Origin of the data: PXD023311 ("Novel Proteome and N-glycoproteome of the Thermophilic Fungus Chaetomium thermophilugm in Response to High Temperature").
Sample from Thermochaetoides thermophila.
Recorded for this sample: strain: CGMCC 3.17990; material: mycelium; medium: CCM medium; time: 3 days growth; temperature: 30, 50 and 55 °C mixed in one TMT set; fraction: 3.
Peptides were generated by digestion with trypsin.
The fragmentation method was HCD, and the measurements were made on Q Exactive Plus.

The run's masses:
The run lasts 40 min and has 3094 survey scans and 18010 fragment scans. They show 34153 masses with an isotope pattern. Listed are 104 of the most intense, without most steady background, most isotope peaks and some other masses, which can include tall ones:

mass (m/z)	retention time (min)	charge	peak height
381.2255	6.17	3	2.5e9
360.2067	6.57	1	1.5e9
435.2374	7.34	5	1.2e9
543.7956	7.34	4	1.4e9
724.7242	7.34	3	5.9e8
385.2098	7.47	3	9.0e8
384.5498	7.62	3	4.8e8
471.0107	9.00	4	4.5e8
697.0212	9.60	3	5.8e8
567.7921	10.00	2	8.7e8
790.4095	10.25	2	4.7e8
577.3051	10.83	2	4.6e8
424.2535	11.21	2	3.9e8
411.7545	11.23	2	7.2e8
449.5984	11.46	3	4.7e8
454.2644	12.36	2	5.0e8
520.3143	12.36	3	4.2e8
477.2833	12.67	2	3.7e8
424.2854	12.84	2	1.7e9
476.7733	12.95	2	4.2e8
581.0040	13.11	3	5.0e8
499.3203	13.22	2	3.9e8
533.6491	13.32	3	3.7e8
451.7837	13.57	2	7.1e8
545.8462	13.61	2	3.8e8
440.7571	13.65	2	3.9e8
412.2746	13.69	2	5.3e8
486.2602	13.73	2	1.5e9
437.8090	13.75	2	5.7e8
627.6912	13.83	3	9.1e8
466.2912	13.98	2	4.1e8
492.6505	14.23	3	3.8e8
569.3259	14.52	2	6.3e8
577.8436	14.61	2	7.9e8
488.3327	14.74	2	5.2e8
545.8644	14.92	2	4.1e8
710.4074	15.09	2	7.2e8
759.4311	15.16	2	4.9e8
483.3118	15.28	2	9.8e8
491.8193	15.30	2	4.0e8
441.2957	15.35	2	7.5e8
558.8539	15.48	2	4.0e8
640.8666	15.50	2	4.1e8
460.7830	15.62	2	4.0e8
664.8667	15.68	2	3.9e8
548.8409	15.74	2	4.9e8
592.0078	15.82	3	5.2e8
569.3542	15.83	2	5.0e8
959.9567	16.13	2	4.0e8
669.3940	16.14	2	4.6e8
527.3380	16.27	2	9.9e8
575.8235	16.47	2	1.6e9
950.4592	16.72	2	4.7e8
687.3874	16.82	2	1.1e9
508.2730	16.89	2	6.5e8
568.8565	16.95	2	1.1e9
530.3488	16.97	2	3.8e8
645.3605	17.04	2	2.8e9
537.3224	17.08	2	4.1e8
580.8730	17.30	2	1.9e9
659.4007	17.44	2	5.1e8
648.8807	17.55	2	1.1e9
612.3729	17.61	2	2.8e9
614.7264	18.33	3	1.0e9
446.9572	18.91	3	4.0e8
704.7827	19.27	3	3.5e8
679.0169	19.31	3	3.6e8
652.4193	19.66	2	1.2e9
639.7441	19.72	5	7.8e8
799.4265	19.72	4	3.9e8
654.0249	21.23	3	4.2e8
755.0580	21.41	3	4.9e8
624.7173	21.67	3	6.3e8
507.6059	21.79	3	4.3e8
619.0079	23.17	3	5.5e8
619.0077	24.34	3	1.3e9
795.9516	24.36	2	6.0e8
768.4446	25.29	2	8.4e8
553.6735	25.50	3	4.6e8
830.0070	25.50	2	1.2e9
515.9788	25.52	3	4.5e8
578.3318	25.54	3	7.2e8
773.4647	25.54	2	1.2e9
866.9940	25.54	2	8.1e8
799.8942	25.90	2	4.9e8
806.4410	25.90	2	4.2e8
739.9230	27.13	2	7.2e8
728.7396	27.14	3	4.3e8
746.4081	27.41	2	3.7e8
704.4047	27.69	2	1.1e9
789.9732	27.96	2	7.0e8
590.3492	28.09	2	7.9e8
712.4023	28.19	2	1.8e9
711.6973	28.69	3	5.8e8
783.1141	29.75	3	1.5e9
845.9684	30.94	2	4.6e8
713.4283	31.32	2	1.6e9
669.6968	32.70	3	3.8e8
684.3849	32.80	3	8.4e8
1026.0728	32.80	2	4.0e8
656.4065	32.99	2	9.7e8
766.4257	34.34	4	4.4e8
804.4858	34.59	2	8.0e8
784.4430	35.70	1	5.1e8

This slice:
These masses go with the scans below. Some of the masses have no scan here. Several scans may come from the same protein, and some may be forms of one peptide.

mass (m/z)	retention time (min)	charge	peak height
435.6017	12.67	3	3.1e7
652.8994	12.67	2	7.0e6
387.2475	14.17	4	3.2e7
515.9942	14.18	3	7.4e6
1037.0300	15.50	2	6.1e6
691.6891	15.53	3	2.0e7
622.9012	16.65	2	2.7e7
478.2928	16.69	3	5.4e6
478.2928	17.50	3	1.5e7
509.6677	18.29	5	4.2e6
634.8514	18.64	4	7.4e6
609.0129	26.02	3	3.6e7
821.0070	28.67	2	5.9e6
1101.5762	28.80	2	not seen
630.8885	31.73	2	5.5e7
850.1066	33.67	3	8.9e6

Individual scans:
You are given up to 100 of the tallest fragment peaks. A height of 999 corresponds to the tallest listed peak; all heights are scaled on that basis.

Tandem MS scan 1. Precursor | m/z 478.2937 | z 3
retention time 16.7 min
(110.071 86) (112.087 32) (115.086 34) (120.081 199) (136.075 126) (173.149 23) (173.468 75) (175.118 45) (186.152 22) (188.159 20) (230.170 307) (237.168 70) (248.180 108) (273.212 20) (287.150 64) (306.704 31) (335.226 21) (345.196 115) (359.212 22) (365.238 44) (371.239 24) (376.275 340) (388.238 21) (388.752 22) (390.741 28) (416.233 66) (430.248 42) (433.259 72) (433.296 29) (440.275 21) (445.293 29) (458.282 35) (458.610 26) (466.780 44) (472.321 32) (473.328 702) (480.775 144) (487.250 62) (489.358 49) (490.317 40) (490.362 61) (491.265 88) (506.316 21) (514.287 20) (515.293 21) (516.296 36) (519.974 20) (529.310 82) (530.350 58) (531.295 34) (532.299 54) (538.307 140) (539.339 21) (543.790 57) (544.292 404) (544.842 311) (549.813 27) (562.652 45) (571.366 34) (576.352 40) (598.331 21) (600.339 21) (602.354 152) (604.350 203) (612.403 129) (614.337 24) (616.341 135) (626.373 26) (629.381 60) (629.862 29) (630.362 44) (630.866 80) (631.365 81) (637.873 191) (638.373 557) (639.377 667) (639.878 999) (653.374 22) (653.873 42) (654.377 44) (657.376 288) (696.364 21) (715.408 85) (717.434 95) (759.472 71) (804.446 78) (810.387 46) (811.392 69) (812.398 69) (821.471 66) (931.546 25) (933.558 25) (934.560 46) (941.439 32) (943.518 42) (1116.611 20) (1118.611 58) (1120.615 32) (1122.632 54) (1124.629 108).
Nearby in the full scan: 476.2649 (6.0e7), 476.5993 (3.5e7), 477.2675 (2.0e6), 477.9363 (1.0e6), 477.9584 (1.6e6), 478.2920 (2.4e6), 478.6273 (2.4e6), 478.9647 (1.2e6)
First choice: (tmt)-N(deam)AQLFRPK(tmt)
Match confidence: confident
Protein: Serine hydroxymethyltransferase (CTHT_0016310, G0S282, Chaetomium thermophilum)
Peak annotations:
y1 376.275
y2 473.328
y2^2 237.168
y4^2 388.752
y5^2 445.293
y7^2 544.842
b1 345.196
b2 416.233
b3 544.292
b4 657.376
b5 804.446
b6^2 480.775
y3-NH3 612.403
y3-NH3^2 306.704
y4-NH3 759.472
b6-NH3 943.518
a2 388.238
a3 516.296
a4 629.381
R-NH3 immonium 112.087
F immonium 120.081
whole tag 230.170

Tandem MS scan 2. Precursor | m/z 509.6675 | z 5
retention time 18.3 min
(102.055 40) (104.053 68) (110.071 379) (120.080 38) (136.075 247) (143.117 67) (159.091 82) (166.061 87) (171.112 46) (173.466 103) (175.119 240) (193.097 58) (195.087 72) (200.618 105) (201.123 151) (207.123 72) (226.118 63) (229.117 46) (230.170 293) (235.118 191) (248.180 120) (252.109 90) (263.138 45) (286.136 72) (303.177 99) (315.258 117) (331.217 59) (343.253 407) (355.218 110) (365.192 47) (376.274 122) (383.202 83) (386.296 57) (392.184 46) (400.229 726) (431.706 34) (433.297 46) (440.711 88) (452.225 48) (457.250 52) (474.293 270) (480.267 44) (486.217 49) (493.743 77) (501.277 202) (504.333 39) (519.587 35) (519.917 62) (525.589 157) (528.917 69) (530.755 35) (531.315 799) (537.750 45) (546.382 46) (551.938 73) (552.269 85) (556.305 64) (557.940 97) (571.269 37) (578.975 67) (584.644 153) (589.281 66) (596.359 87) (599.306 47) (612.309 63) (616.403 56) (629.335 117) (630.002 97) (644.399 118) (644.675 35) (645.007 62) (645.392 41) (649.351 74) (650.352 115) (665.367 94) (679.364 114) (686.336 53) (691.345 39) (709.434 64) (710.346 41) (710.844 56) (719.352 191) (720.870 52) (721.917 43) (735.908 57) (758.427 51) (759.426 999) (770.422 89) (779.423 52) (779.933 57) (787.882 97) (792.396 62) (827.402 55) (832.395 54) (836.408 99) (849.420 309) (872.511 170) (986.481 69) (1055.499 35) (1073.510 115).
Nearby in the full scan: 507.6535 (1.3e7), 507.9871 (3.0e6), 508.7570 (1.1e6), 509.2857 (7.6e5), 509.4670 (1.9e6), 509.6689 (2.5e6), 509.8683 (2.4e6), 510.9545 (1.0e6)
First choice: (tmt)-LMGLDLPHGGHLSHGYQTPQR via the M+1 peak
Match confidence: confident
Protein: Serine hydroxymethyltransferase (CTHT_0016310, G0S282, Chaetomium thermophilum)
Peak annotations:
y1 175.119
y2 303.177
y3 400.229
y3^2 200.618
y4 501.277
y5 629.335
y6 792.396
y7 849.420
y8 986.481
y8^2 493.743
y9 1073.510
y13^2 719.352
y14^2 787.882
y14^3 525.589
y15^2 836.408
y15^3 557.940
b1 343.253
b2 474.293
b3 531.315
b4 644.399
b5 759.426
b6 872.511
b11^2 679.364
b12^2 735.908
b13^2 779.423
b15^3 584.644
y3-NH3 383.202
y5-NH3 612.309
y7-NH3 832.395
y9-H2O 1055.499
y13-H2O^2 710.346
y13-NH3^2 710.844
y15-H2O^2 827.402
b13-H2O^2 770.422
a1 315.258
a4 616.403
int(GL-CO) 143.117
int(GL) 171.112
int(HG) 195.087
int(LS) 201.123
int(PH-CO) 207.123
int(PQ) 226.118
int(LD) 229.117
int(PH) 235.118
int(HGG) 252.109
int(GGHL) 365.192
int(PHGGH) 486.217
int(PHGGHL) 599.306
M immonium 104.053
H immonium 110.071
Y immonium 136.075
whole tag 230.170

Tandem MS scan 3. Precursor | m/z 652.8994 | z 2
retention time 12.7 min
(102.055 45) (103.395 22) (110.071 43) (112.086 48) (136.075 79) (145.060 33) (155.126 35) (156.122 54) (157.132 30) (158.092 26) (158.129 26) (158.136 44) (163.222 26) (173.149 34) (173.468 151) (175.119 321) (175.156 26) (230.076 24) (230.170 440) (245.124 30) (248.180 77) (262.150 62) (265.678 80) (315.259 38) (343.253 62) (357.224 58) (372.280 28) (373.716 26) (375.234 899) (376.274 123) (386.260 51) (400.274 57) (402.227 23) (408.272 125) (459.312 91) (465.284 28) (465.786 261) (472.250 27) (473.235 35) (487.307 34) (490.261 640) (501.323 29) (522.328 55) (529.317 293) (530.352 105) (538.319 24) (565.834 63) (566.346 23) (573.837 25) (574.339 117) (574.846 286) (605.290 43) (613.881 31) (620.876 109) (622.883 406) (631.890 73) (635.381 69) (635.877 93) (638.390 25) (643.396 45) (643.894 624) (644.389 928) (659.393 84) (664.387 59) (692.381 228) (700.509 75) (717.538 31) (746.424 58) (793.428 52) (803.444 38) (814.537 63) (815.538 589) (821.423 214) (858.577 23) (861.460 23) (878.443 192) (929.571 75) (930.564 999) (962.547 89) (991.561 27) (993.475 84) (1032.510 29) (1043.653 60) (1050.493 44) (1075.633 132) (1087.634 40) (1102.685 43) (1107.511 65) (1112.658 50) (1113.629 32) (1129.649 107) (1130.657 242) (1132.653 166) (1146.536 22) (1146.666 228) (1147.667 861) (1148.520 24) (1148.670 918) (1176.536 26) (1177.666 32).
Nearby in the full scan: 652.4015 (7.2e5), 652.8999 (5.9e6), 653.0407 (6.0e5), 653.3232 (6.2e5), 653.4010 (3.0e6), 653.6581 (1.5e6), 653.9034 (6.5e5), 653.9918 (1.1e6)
First choice: (tmt)-IK(tmt)DDISR
Match confidence: confident
Protein: Uncharacterized protein (CTHT_0057800, G0SCM9, Chaetomium thermophilum)
Peak annotations:
y1 175.119
y2 262.150
y3 375.234
y4 490.261
y5 605.290
y6 962.547
b1 343.253
b2 700.509
b3 815.538
b4 930.564
b4^2 465.786
b5 1043.653
b5^2 522.328
y1-NH3 158.092
y2-NH3 245.124
y3-H2O 357.224
y4-H2O 472.250
y4-NH3 473.235
a1 315.259
p-H2O^2 643.894
p-NH3^2 644.389
R-NH3 immonium 112.086
whole tag 230.170

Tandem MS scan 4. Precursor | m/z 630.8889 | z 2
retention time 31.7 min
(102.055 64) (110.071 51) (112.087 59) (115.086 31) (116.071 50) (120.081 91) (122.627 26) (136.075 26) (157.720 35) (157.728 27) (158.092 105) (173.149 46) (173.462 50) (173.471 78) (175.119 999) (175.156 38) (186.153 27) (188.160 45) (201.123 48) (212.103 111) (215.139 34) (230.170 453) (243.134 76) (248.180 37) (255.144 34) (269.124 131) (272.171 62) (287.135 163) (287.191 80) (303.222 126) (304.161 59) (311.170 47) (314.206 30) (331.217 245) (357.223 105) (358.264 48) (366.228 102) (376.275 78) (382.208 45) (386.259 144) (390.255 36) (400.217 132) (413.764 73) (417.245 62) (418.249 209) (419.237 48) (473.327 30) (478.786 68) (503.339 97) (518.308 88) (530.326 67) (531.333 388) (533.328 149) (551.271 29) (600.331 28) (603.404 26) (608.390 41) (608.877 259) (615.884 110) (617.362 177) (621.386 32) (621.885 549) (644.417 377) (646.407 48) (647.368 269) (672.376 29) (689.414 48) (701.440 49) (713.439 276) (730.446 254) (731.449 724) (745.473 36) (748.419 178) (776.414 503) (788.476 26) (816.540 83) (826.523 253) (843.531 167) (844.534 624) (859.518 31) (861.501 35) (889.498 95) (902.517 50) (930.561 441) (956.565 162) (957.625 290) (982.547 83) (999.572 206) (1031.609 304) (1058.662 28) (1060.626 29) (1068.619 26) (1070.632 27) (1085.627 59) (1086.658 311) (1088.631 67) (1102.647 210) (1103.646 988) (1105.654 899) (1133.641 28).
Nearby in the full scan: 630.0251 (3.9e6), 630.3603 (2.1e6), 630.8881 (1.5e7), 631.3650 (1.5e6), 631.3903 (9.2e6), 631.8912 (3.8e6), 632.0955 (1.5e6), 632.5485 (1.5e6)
First choice: (tmt)-TSIISLLER
Match confidence: confident
Protein: Uncharacterized protein (CTHT_0057800, G0SCM9, Chaetomium thermophilum)
Peak annotations:
y1 175.119
y2 304.161
y3 417.245
y4 530.326
y5 617.362
y6 730.446
y7 843.531
y8 930.561
b1 331.217
b2 418.249
b3 531.333
b4 644.417
b5 731.449
b6 844.534
b7 957.625
b8 1086.658
y1-NH3 158.092
y2-NH3 287.135
y3-NH3 400.217
y5-NH3 600.331
b5-H2O 713.439
b6-H2O 826.523
a1 303.222
a2 390.255
a3 503.339
a6 816.540
a8 1058.662
p-H2O^2 621.885
int(SI) 201.123
int(LE-CO) 215.139
int(LE) 243.134
int(SII) 314.206
E immonium 102.055
R-NH3 immonium 112.087
whole tag 230.170

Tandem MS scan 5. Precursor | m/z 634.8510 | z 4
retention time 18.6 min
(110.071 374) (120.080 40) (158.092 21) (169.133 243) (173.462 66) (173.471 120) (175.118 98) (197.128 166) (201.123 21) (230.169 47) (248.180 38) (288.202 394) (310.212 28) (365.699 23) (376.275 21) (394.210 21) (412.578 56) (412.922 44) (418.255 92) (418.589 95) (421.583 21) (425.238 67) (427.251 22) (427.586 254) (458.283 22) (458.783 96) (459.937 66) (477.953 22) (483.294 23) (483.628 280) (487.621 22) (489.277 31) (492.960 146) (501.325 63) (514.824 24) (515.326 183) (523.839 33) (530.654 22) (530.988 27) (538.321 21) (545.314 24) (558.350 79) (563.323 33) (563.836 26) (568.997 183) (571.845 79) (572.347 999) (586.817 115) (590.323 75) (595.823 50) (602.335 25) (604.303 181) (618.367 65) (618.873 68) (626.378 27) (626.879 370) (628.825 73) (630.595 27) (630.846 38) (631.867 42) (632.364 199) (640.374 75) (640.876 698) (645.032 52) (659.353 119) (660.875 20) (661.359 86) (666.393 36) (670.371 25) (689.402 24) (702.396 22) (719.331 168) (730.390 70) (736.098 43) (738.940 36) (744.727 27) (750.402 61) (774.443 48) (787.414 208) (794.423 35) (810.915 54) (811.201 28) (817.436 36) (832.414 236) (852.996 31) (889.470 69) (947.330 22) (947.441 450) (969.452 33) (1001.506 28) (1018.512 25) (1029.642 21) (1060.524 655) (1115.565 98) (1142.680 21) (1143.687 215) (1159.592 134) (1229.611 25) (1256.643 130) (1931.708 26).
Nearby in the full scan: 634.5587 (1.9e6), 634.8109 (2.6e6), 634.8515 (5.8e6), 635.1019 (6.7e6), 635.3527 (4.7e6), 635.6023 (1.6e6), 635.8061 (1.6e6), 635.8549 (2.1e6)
First choice: (tmt)-K(tmt)NTNLNHPVIDLDSNDLR
Match confidence: confident
Protein: lytic cellulose monooxygenase (C4-dehydrogenating) (CTHT_0003950, G0RZR9, Chaetomium thermophilum)
Peak annotations:
y1 175.118
y2 288.202
y5 604.303
y6 719.331
y7 832.414
y8 947.441
y9 1060.524
y10 1159.592
y11 1256.643
y11^2 628.825
y14^2 810.915
b4^2 458.783
b5 1029.642
b5^2 515.326
b6 1143.687
b6^2 572.347
b7^2 640.876
b7^3 427.586
b8^2 689.402
b8^3 459.937
b9^2 738.940
b9^3 492.960
b10^3 530.654
b11^2 852.996
b11^3 568.997
b13^3 645.032
b16^3 750.402
y1-NH3 158.092
b6-NH3^2 563.836
b7-H2O^2 631.867
b7-NH3^2 632.364
p-NH3^4 630.595
int(PV-CO) 169.133
int(PV) 197.128
int(PVI) 310.212
int(PVID) 425.238
int(PVIDL) 538.321
H immonium 110.071
whole tag 230.169
b10^3 isotope 530.988
p-NH3^4 isotope 630.846

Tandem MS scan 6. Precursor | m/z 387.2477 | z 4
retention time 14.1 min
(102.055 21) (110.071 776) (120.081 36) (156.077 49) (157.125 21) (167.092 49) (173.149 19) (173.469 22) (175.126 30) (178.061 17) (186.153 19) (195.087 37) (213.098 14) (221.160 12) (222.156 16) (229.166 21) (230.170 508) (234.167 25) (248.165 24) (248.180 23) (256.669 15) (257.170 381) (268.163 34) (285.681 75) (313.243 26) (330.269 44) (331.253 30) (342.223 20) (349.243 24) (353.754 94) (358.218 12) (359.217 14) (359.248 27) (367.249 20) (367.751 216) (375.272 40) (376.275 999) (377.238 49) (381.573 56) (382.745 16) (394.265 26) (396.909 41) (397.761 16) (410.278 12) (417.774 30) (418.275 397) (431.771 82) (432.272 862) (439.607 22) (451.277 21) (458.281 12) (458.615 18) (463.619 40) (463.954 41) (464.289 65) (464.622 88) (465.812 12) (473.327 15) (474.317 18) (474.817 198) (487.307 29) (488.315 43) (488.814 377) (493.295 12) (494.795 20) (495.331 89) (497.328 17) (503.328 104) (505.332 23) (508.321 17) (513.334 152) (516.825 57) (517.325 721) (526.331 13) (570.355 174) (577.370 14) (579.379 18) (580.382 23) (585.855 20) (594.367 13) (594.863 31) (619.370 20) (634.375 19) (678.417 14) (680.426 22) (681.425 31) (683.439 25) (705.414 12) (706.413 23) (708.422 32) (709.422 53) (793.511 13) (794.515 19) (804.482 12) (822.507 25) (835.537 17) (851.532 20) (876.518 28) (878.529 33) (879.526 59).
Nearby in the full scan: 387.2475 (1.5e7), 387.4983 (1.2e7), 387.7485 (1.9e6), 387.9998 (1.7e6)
First choice: (tmt)-FK(tmt)ELGHK(tmt)
Match confidence: confident
Protein: Serine hydroxymethyltransferase (CTHT_0016310, G0S282, Chaetomium thermophilum)
Peak annotations:
y1 376.275
y2 513.334
y2^2 257.170
y3 570.355
y3^2 285.681
y4 683.439
y4^2 342.223
b1 377.238
b2^2 367.751
b3^2 432.272
b4^2 488.814
b5^2 517.325
b6^2 585.855
y1-NH3 359.248
b5-H2O^2 508.321
a1 349.243
a3 835.537
p-H2O^4 382.745
int(GH-CO) 167.092
int(GH) 195.087
int(K(tmt)E) 487.307
E immonium 102.055
H immonium 110.071
F immonium 120.081
whole tag 230.170

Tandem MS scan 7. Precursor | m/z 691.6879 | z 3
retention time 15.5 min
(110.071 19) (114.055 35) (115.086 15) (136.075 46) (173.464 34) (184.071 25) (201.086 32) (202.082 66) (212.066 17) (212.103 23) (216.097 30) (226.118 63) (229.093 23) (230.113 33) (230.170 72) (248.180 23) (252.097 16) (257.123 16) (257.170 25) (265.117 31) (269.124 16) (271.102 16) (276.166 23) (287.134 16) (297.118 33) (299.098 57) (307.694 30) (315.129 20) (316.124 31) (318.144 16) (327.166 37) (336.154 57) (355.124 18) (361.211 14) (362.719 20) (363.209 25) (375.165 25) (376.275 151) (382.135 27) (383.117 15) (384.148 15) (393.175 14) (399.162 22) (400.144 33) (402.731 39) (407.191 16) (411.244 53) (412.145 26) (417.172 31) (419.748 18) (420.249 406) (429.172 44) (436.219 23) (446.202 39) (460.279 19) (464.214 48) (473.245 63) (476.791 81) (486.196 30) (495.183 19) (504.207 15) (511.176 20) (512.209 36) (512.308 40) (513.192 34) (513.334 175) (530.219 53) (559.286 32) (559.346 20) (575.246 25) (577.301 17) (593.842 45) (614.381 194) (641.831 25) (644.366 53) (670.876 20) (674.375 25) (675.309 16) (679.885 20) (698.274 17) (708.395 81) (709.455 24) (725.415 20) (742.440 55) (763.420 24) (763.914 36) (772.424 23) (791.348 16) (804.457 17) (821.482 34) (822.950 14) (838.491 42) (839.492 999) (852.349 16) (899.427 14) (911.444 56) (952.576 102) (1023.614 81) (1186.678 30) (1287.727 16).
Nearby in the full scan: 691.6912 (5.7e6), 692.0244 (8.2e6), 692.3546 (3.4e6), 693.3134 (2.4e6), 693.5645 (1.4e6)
First choice: (ac)-ASNNTQGATYALPQTHK(tmt)
Match confidence: confident
Protein: Serine hydroxymethyltransferase (CTHT_0016310, G0S282, Chaetomium thermophilum)
Peak annotations:
y1 376.275
y2 513.334
y2^2 257.170
y3 614.381
y3^2 307.694
y4 742.440
y5 839.492
y5^2 420.249
y6 952.576
y6^2 476.791
y7 1023.614
y7^2 512.308
y8 1186.678
y8^2 593.842
y9 1287.727
y9^2 644.366
y10^2 679.885
y11^2 708.395
y12^2 772.424
y13^2 822.950
b1 114.055
b2 201.086
b3 315.129
b4 429.172
b5 530.219
y4-NH3 725.415
y4-H2O^2 362.719
y4-NH3^2 363.209
y5-H2O 821.482
y5-H2O^2 411.244
y10-H2O^2 670.876
y12-H2O^2 763.420
y12-NH3^2 763.914
b3-H2O 297.118
b4-NH3 412.145
b5-H2O 512.209
b5-NH3 513.192
b7-NH3 698.274
a3 287.134
int(SN-H2O) 184.071
int(SN) 202.082
int(TQ-H2O) 212.103
int(NT) 216.097
int(PQ) 226.118
int(NN) 229.093
int(TQ) 230.113
int(QGA) 257.123
int(TY) 265.117
int(SNN) 316.124
int(ATY-H2O) 318.144
int(PQT) 327.166
int(ATY) 336.154
int(GATY) 393.175
int(ATYA) 407.191
int(SNNT) 417.172
H immonium 110.071
Y immonium 136.075
whole tag 230.170

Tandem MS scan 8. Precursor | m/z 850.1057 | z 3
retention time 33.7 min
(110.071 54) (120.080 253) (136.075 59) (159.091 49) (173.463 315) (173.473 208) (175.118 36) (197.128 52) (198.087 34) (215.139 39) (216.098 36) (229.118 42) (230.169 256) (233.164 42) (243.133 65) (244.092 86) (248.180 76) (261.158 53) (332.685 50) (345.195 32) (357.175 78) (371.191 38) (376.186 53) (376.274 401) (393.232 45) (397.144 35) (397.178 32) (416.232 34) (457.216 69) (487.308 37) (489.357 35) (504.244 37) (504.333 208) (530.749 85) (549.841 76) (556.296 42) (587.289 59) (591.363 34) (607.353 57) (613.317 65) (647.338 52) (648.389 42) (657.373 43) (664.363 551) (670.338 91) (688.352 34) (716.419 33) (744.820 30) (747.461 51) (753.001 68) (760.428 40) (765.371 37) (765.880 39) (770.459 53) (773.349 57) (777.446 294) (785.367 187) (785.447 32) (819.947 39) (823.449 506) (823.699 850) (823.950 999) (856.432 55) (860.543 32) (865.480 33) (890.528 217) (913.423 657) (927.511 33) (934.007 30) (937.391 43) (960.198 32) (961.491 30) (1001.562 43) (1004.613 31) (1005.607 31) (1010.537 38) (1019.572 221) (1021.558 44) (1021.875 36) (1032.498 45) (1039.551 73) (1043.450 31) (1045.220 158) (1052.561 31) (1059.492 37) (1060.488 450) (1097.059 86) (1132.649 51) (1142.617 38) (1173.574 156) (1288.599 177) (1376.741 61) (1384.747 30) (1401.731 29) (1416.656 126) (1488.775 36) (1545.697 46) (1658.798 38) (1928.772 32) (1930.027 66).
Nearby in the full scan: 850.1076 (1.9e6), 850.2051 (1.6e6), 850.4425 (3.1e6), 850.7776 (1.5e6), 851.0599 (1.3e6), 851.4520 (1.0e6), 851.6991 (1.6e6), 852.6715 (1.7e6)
First choice: (tmt)-YYGGN(deam)QFIDQIELLC(cam)QK(tmt)
Match confidence: confident
Protein: Serine hydroxymethyltransferase (CTHT_0016310, G0S282, Chaetomium thermophilum)
Peak annotations:
y1 376.274
y2 504.333
y3 664.363
y3^2 332.685
y4 777.446
y5 890.528
y6 1019.572
y7 1132.649
b1 393.232
b2 556.296
b3 613.317
b4 670.338
b5 785.367
b6 913.423
b7 1060.488
b8 1173.574
b9 1288.599
b10 1416.656
b12 1658.798
y2-NH3 487.308
y3-NH3 647.338
y6-H2O 1001.562
a7 1032.498
int(IE-CO) 215.139
int(N(deam)Q-CO) 216.098
int(ID) 229.118
int(FI-CO) 233.164
int(IE) 243.133
int(N(deam)Q) 244.092
int(FI) 261.158
int(IDQ) 357.175
int(QIE) 371.191
int(FID) 376.186
int(N(deam)QFI) 504.244
F immonium 120.080
Y immonium 136.075
whole tag 230.169

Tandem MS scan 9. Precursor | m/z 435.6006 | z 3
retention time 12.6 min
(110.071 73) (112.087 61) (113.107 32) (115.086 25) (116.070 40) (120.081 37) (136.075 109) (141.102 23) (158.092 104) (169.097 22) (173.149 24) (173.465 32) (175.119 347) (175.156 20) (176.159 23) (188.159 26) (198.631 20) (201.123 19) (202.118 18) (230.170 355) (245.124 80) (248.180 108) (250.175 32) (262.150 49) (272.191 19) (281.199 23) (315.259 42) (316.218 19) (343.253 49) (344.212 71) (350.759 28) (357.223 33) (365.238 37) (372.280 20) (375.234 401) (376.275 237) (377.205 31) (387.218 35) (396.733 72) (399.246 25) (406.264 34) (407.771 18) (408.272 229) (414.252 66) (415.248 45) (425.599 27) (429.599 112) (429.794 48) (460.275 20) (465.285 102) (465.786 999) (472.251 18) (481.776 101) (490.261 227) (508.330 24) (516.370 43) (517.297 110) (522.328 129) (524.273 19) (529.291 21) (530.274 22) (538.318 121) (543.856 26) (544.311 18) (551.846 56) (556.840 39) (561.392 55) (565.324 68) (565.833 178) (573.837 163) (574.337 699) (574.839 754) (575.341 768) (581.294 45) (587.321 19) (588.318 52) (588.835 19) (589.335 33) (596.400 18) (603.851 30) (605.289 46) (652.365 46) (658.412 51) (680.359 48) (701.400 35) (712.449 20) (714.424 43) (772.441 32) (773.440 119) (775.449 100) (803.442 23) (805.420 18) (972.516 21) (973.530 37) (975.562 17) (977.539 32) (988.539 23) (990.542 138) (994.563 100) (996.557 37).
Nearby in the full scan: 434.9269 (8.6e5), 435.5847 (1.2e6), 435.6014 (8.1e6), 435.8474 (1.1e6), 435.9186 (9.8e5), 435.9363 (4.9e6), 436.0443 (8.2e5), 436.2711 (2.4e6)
Same neutral mass as scan 3, in a different charge state and at about the same time. The peaks in common include scan 3's b1, b4^2, b5^2, y1, y2, y3, y4 and y5.
First choice: (tmt)-IK(tmt)DDISR
Match confidence: confident
Protein: Uncharacterized protein (CTHT_0057800, G0SCM9, Chaetomium thermophilum)
Peak annotations:
y1 175.119
y2 262.150
y3 375.234
y4 490.261
y5 605.289
y6^2 481.776
b1 343.253
b2^2 350.759
b3^2 408.272
b4^2 465.786
b5^2 522.328
y1-NH3 158.092
y2-NH3 245.124
y3-H2O 357.223
y4-H2O 472.251
b6-H2O^2 556.840
a1 315.259
p-H2O^3 429.599
int(K(tmt)DD) 588.318
int(K(tmt)DDI) 701.400
R-NH3 immonium 112.087
whole tag 230.170

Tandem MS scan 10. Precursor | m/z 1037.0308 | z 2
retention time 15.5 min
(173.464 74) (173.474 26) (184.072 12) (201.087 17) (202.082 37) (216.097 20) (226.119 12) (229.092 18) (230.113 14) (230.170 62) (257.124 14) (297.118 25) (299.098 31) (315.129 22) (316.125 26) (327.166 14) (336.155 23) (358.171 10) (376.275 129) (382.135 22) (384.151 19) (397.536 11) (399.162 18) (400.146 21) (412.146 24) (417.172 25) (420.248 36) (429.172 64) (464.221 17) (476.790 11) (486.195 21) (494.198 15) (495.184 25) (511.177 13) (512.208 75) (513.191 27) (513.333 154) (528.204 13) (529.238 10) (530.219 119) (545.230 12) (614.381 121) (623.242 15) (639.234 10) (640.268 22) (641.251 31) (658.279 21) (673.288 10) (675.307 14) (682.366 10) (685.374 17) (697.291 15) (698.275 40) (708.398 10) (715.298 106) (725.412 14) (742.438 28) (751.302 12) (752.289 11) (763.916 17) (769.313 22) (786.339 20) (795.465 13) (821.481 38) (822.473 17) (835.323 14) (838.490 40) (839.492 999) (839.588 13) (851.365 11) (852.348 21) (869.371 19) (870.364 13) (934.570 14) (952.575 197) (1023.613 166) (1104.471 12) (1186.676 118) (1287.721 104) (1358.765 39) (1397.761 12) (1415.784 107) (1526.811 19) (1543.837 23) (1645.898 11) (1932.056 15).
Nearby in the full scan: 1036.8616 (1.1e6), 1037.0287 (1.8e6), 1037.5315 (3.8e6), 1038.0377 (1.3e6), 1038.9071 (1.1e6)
The same neutral mass as scan 7, at another charge and at about the same time. The peaks in common include that scan's y3, y4, y5, y6, y7, y8, y9 and y11^2.
First choice: (ac)-ASNNTQGATYALPQTHK(tmt)
Match confidence: confident
Protein: Serine hydroxymethyltransferase (CTHT_0016310, G0S282, Chaetomium thermophilum)
Peak annotations:
y1 376.275
y2 513.333
y3 614.381
y4 742.438
y5 839.492
y6 952.575
y7 1023.613
y8 1186.676
y9 1287.721
y10 1358.765
y11 1415.784
y11^2 708.398
y12 1543.837
b2 201.087
b3 315.129
b4 429.172
b5 530.219
b6 658.279
b7 715.298
b8 786.339
y4-NH3 725.412
y5-H2O 821.481
y5-NH3 822.473
y6-H2O 934.570
y11-H2O 1397.761
y12-NH3 1526.811
y12-NH3^2 763.916
b3-H2O 297.118
b4-NH3 412.146
b5-H2O 512.208
b5-NH3 513.191
b6-H2O 640.268
b6-NH3 641.251
b7-H2O 697.291
b7-NH3 698.275
b8-NH3 769.313
b9-H2O 869.371
b9-NH3 870.364
int(SN-H2O) 184.072
int(SN) 202.082
int(NT) 216.097
int(PQ) 226.119
int(NN) 229.092
int(TQ) 230.113
int(QGA) 257.124
int(SNN) 316.125
int(PQT) 327.166
int(ATY) 336.155
int(TQGA) 358.171
int(SNNT) 417.172
int(PQTH) 464.221
whole tag 230.170

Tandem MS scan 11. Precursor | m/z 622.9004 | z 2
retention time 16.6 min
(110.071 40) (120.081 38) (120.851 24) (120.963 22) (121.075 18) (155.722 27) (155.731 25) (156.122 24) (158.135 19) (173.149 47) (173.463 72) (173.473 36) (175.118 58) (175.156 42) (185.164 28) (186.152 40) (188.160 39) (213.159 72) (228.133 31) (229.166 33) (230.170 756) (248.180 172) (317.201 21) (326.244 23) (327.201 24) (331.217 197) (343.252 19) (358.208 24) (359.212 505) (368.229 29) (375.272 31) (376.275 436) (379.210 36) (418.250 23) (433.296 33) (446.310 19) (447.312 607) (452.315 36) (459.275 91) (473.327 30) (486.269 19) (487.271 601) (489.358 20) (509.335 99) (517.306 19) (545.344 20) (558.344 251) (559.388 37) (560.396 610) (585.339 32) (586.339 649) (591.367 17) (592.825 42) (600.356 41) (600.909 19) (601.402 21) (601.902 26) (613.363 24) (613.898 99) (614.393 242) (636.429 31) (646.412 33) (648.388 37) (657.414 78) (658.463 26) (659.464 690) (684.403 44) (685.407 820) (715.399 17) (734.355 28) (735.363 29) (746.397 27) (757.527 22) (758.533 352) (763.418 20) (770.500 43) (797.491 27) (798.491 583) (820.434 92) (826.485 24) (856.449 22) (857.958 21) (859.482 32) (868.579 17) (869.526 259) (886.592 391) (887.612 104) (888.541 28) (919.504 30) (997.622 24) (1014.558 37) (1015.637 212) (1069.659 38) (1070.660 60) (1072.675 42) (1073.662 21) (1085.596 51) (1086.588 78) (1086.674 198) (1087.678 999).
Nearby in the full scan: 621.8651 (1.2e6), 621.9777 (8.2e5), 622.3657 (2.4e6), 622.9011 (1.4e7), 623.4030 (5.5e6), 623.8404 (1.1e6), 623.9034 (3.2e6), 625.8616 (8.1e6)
First choice: (tmt)-EQVVIAK(tmt)
Match confidence: confident
Protein: Uncharacterized protein (CTHT_0057800, G0SCM9, Chaetomium thermophilum)
Peak annotations:
y1 376.275
y2 447.312
y3 560.396
y4 659.464
y5 758.533
y6 886.592
b1 359.212
b2 487.271
b3 586.339
b4 685.407
b5 798.491
b6 869.526
a1 331.217
a2 459.275
a3 558.344
a4 657.414
a5 770.500
p-H2O^2 613.898
p-NH3^2 614.393
int(VI-CO) 185.164
int(VI) 213.159
int(QV) 228.133
int(QVV) 327.201
whole tag 230.170

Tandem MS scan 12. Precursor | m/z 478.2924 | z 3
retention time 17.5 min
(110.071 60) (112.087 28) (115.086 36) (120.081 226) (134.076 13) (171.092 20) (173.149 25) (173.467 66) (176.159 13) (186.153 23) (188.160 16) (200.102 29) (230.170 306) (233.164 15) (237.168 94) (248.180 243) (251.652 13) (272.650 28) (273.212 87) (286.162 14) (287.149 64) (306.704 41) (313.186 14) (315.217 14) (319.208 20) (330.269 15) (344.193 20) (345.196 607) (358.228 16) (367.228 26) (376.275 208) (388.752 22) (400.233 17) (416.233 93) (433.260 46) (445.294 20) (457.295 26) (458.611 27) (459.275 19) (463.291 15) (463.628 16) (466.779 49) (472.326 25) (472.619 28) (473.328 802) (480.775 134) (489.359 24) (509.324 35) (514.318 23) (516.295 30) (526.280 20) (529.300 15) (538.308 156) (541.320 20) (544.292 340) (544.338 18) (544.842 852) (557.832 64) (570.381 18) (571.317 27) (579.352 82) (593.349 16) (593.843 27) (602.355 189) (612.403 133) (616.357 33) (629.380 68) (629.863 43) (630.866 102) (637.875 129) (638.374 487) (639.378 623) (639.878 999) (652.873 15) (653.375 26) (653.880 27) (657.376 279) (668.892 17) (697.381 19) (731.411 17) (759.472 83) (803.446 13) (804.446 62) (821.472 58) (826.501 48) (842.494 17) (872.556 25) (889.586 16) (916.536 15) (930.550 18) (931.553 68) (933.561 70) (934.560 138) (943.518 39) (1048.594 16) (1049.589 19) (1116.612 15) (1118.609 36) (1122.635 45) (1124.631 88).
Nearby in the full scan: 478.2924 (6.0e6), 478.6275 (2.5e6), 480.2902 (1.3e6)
The same precursor as scan 1. The peaks in common include scan 1's b5, b6^2, y1, y2, y2^2, y4^2, y5^2 and y7^2.
First choice: (tmt)-N(deam)AQLFRPK(tmt)
Match confidence: confident
Protein: Serine hydroxymethyltransferase (CTHT_0016310, G0S282, Chaetomium thermophilum)
Peak annotations:
y1 376.275
y2 473.328
y2^2 237.168
y3^2 315.217
y4^2 388.752
y5 889.586
y5^2 445.294
y6^2 509.324
y7^2 544.842
b1 345.196
b2 416.233
b3 544.292
b4 657.376
b5 804.446
b6^2 480.775
b7^2 529.300
y3-NH3 612.403
y3-NH3^2 306.704
y4-NH3 759.472
y5-NH3 872.556
b3-H2O 526.280
b6-NH3 943.518
a3 516.295
a4 629.380
p-NH3^3 472.619
int(AQ) 200.102
int(AQL) 313.186
R-NH3 immonium 112.087
F immonium 120.081
whole tag 230.170

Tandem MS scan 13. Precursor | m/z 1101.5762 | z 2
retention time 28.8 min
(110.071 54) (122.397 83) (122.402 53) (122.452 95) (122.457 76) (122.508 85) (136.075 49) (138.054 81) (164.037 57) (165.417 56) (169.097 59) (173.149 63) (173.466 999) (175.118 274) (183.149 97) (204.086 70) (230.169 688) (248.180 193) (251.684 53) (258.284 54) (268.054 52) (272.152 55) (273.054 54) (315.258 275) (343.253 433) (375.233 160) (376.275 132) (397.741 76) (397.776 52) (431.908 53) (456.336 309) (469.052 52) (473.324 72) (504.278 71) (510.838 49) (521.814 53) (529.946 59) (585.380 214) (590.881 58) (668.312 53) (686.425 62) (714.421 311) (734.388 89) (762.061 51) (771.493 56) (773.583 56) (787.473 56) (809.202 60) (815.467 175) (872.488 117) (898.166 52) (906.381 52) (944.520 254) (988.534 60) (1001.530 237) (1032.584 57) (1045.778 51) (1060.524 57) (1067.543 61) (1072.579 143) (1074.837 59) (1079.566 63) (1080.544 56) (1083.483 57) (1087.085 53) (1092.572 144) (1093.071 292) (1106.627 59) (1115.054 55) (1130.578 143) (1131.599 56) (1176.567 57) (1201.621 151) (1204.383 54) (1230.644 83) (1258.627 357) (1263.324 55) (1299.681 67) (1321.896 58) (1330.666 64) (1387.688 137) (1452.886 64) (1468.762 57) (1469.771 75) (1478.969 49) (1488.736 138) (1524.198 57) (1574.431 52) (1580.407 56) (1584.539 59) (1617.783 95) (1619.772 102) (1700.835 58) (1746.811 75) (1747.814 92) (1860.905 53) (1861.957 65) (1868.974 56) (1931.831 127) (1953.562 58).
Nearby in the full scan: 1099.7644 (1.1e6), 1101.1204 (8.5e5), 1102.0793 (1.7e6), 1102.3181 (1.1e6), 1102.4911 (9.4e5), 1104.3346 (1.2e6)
First choice: (tmt)-ILEETGEEQPIMVESLR
Match confidence: confident
Protein: Putative carbohydrate transmembrane transporter protein (CTHT_0060250, G0SEZ6, Chaetomium thermophilum)
Peak annotations:
y1 175.118
y3 375.233
y4 504.278
y6 734.388
y8 944.520
y9 1072.579
y10 1201.621
y11 1330.666
y12 1387.688
y13 1488.736
y14 1617.783
y15 1746.811
b1 343.253
b2 456.336
b3 585.380
b4 714.421
b5 815.467
b6 872.488
b7 1001.530
b8 1130.578
b9 1258.627
b11 1468.762
a1 315.258
a4 686.425
a5 787.473
a9 1230.644
p-H2O^2 1092.572
p-NH3^2 1093.071
whole tag 230.169
b11 isotope 1469.771
y15 isotope 1747.814

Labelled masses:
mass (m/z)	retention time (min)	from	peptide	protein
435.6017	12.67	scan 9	(tmt)-IK(tmt)DDISR	Uncharacterized protein (G0SCM9)
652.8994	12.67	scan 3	(tmt)-IK(tmt)DDISR	Uncharacterized protein (G0SCM9)
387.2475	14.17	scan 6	(tmt)-FK(tmt)ELGHK(tmt)	Serine hydroxymethyltransferase (G0S282)
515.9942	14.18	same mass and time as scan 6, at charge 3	(tmt)-FK(tmt)ELGHK(tmt)	Serine hydroxymethyltransferase (G0S282)
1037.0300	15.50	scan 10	(ac)-ASNNTQGATYALPQTHK(tmt)	Serine hydroxymethyltransferase (G0S282)
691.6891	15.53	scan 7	(ac)-ASNNTQGATYALPQTHK(tmt)	Serine hydroxymethyltransferase (G0S282)
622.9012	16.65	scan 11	(tmt)-EQVVIAK(tmt)	Uncharacterized protein (G0SCM9)
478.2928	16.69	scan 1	(tmt)-N(deam)AQLFRPK(tmt)	Serine hydroxymethyltransferase (G0S282)
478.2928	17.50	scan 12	(tmt)-N(deam)AQLFRPK(tmt)	Serine hydroxymethyltransferase (G0S282)
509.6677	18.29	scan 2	(tmt)-LMGLDLPHGGHLSHGYQTPQR via the M+1 peak	Serine hydroxymethyltransferase (G0S282)
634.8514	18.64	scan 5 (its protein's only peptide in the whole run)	(tmt)-K(tmt)NTNLNHPVIDLDSNDLR	lytic cellulose monooxygenase (C4-dehydrogenating) (G0RZR9) (rests on one peptide)
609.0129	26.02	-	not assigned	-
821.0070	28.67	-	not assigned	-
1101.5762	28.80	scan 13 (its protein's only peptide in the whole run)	(tmt)-ILEETGEEQPIMVESLR	Putative carbohydrate transmembrane transporter protein (G0SEZ6) (rests on one peptide)
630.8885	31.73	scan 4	(tmt)-TSIISLLER	Uncharacterized protein (G0SCM9)
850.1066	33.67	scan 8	(tmt)-YYGGN(deam)QFIDQIELLC(cam)QK(tmt)	Serine hydroxymethyltransferase (G0S282)

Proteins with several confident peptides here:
- Scans 1, 2, 6, 7, 8, 10 and 12: 5 peptides of Serine hydroxymethyltransferase (CTHT_0016310, G0S282, Chaetomium thermophilum). These scans cover residues 2-18, 81-97, 137-157, 188-195 and 341-347 of its 487 residues.
- Scans 3, 4, 9 and 11: 3 peptides of Uncharacterized protein (CTHT_0057800, G0SCM9, Chaetomium thermophilum). These scans cover residues 454-460, 1062-1068 and 1122-1130 of its 1323 residues.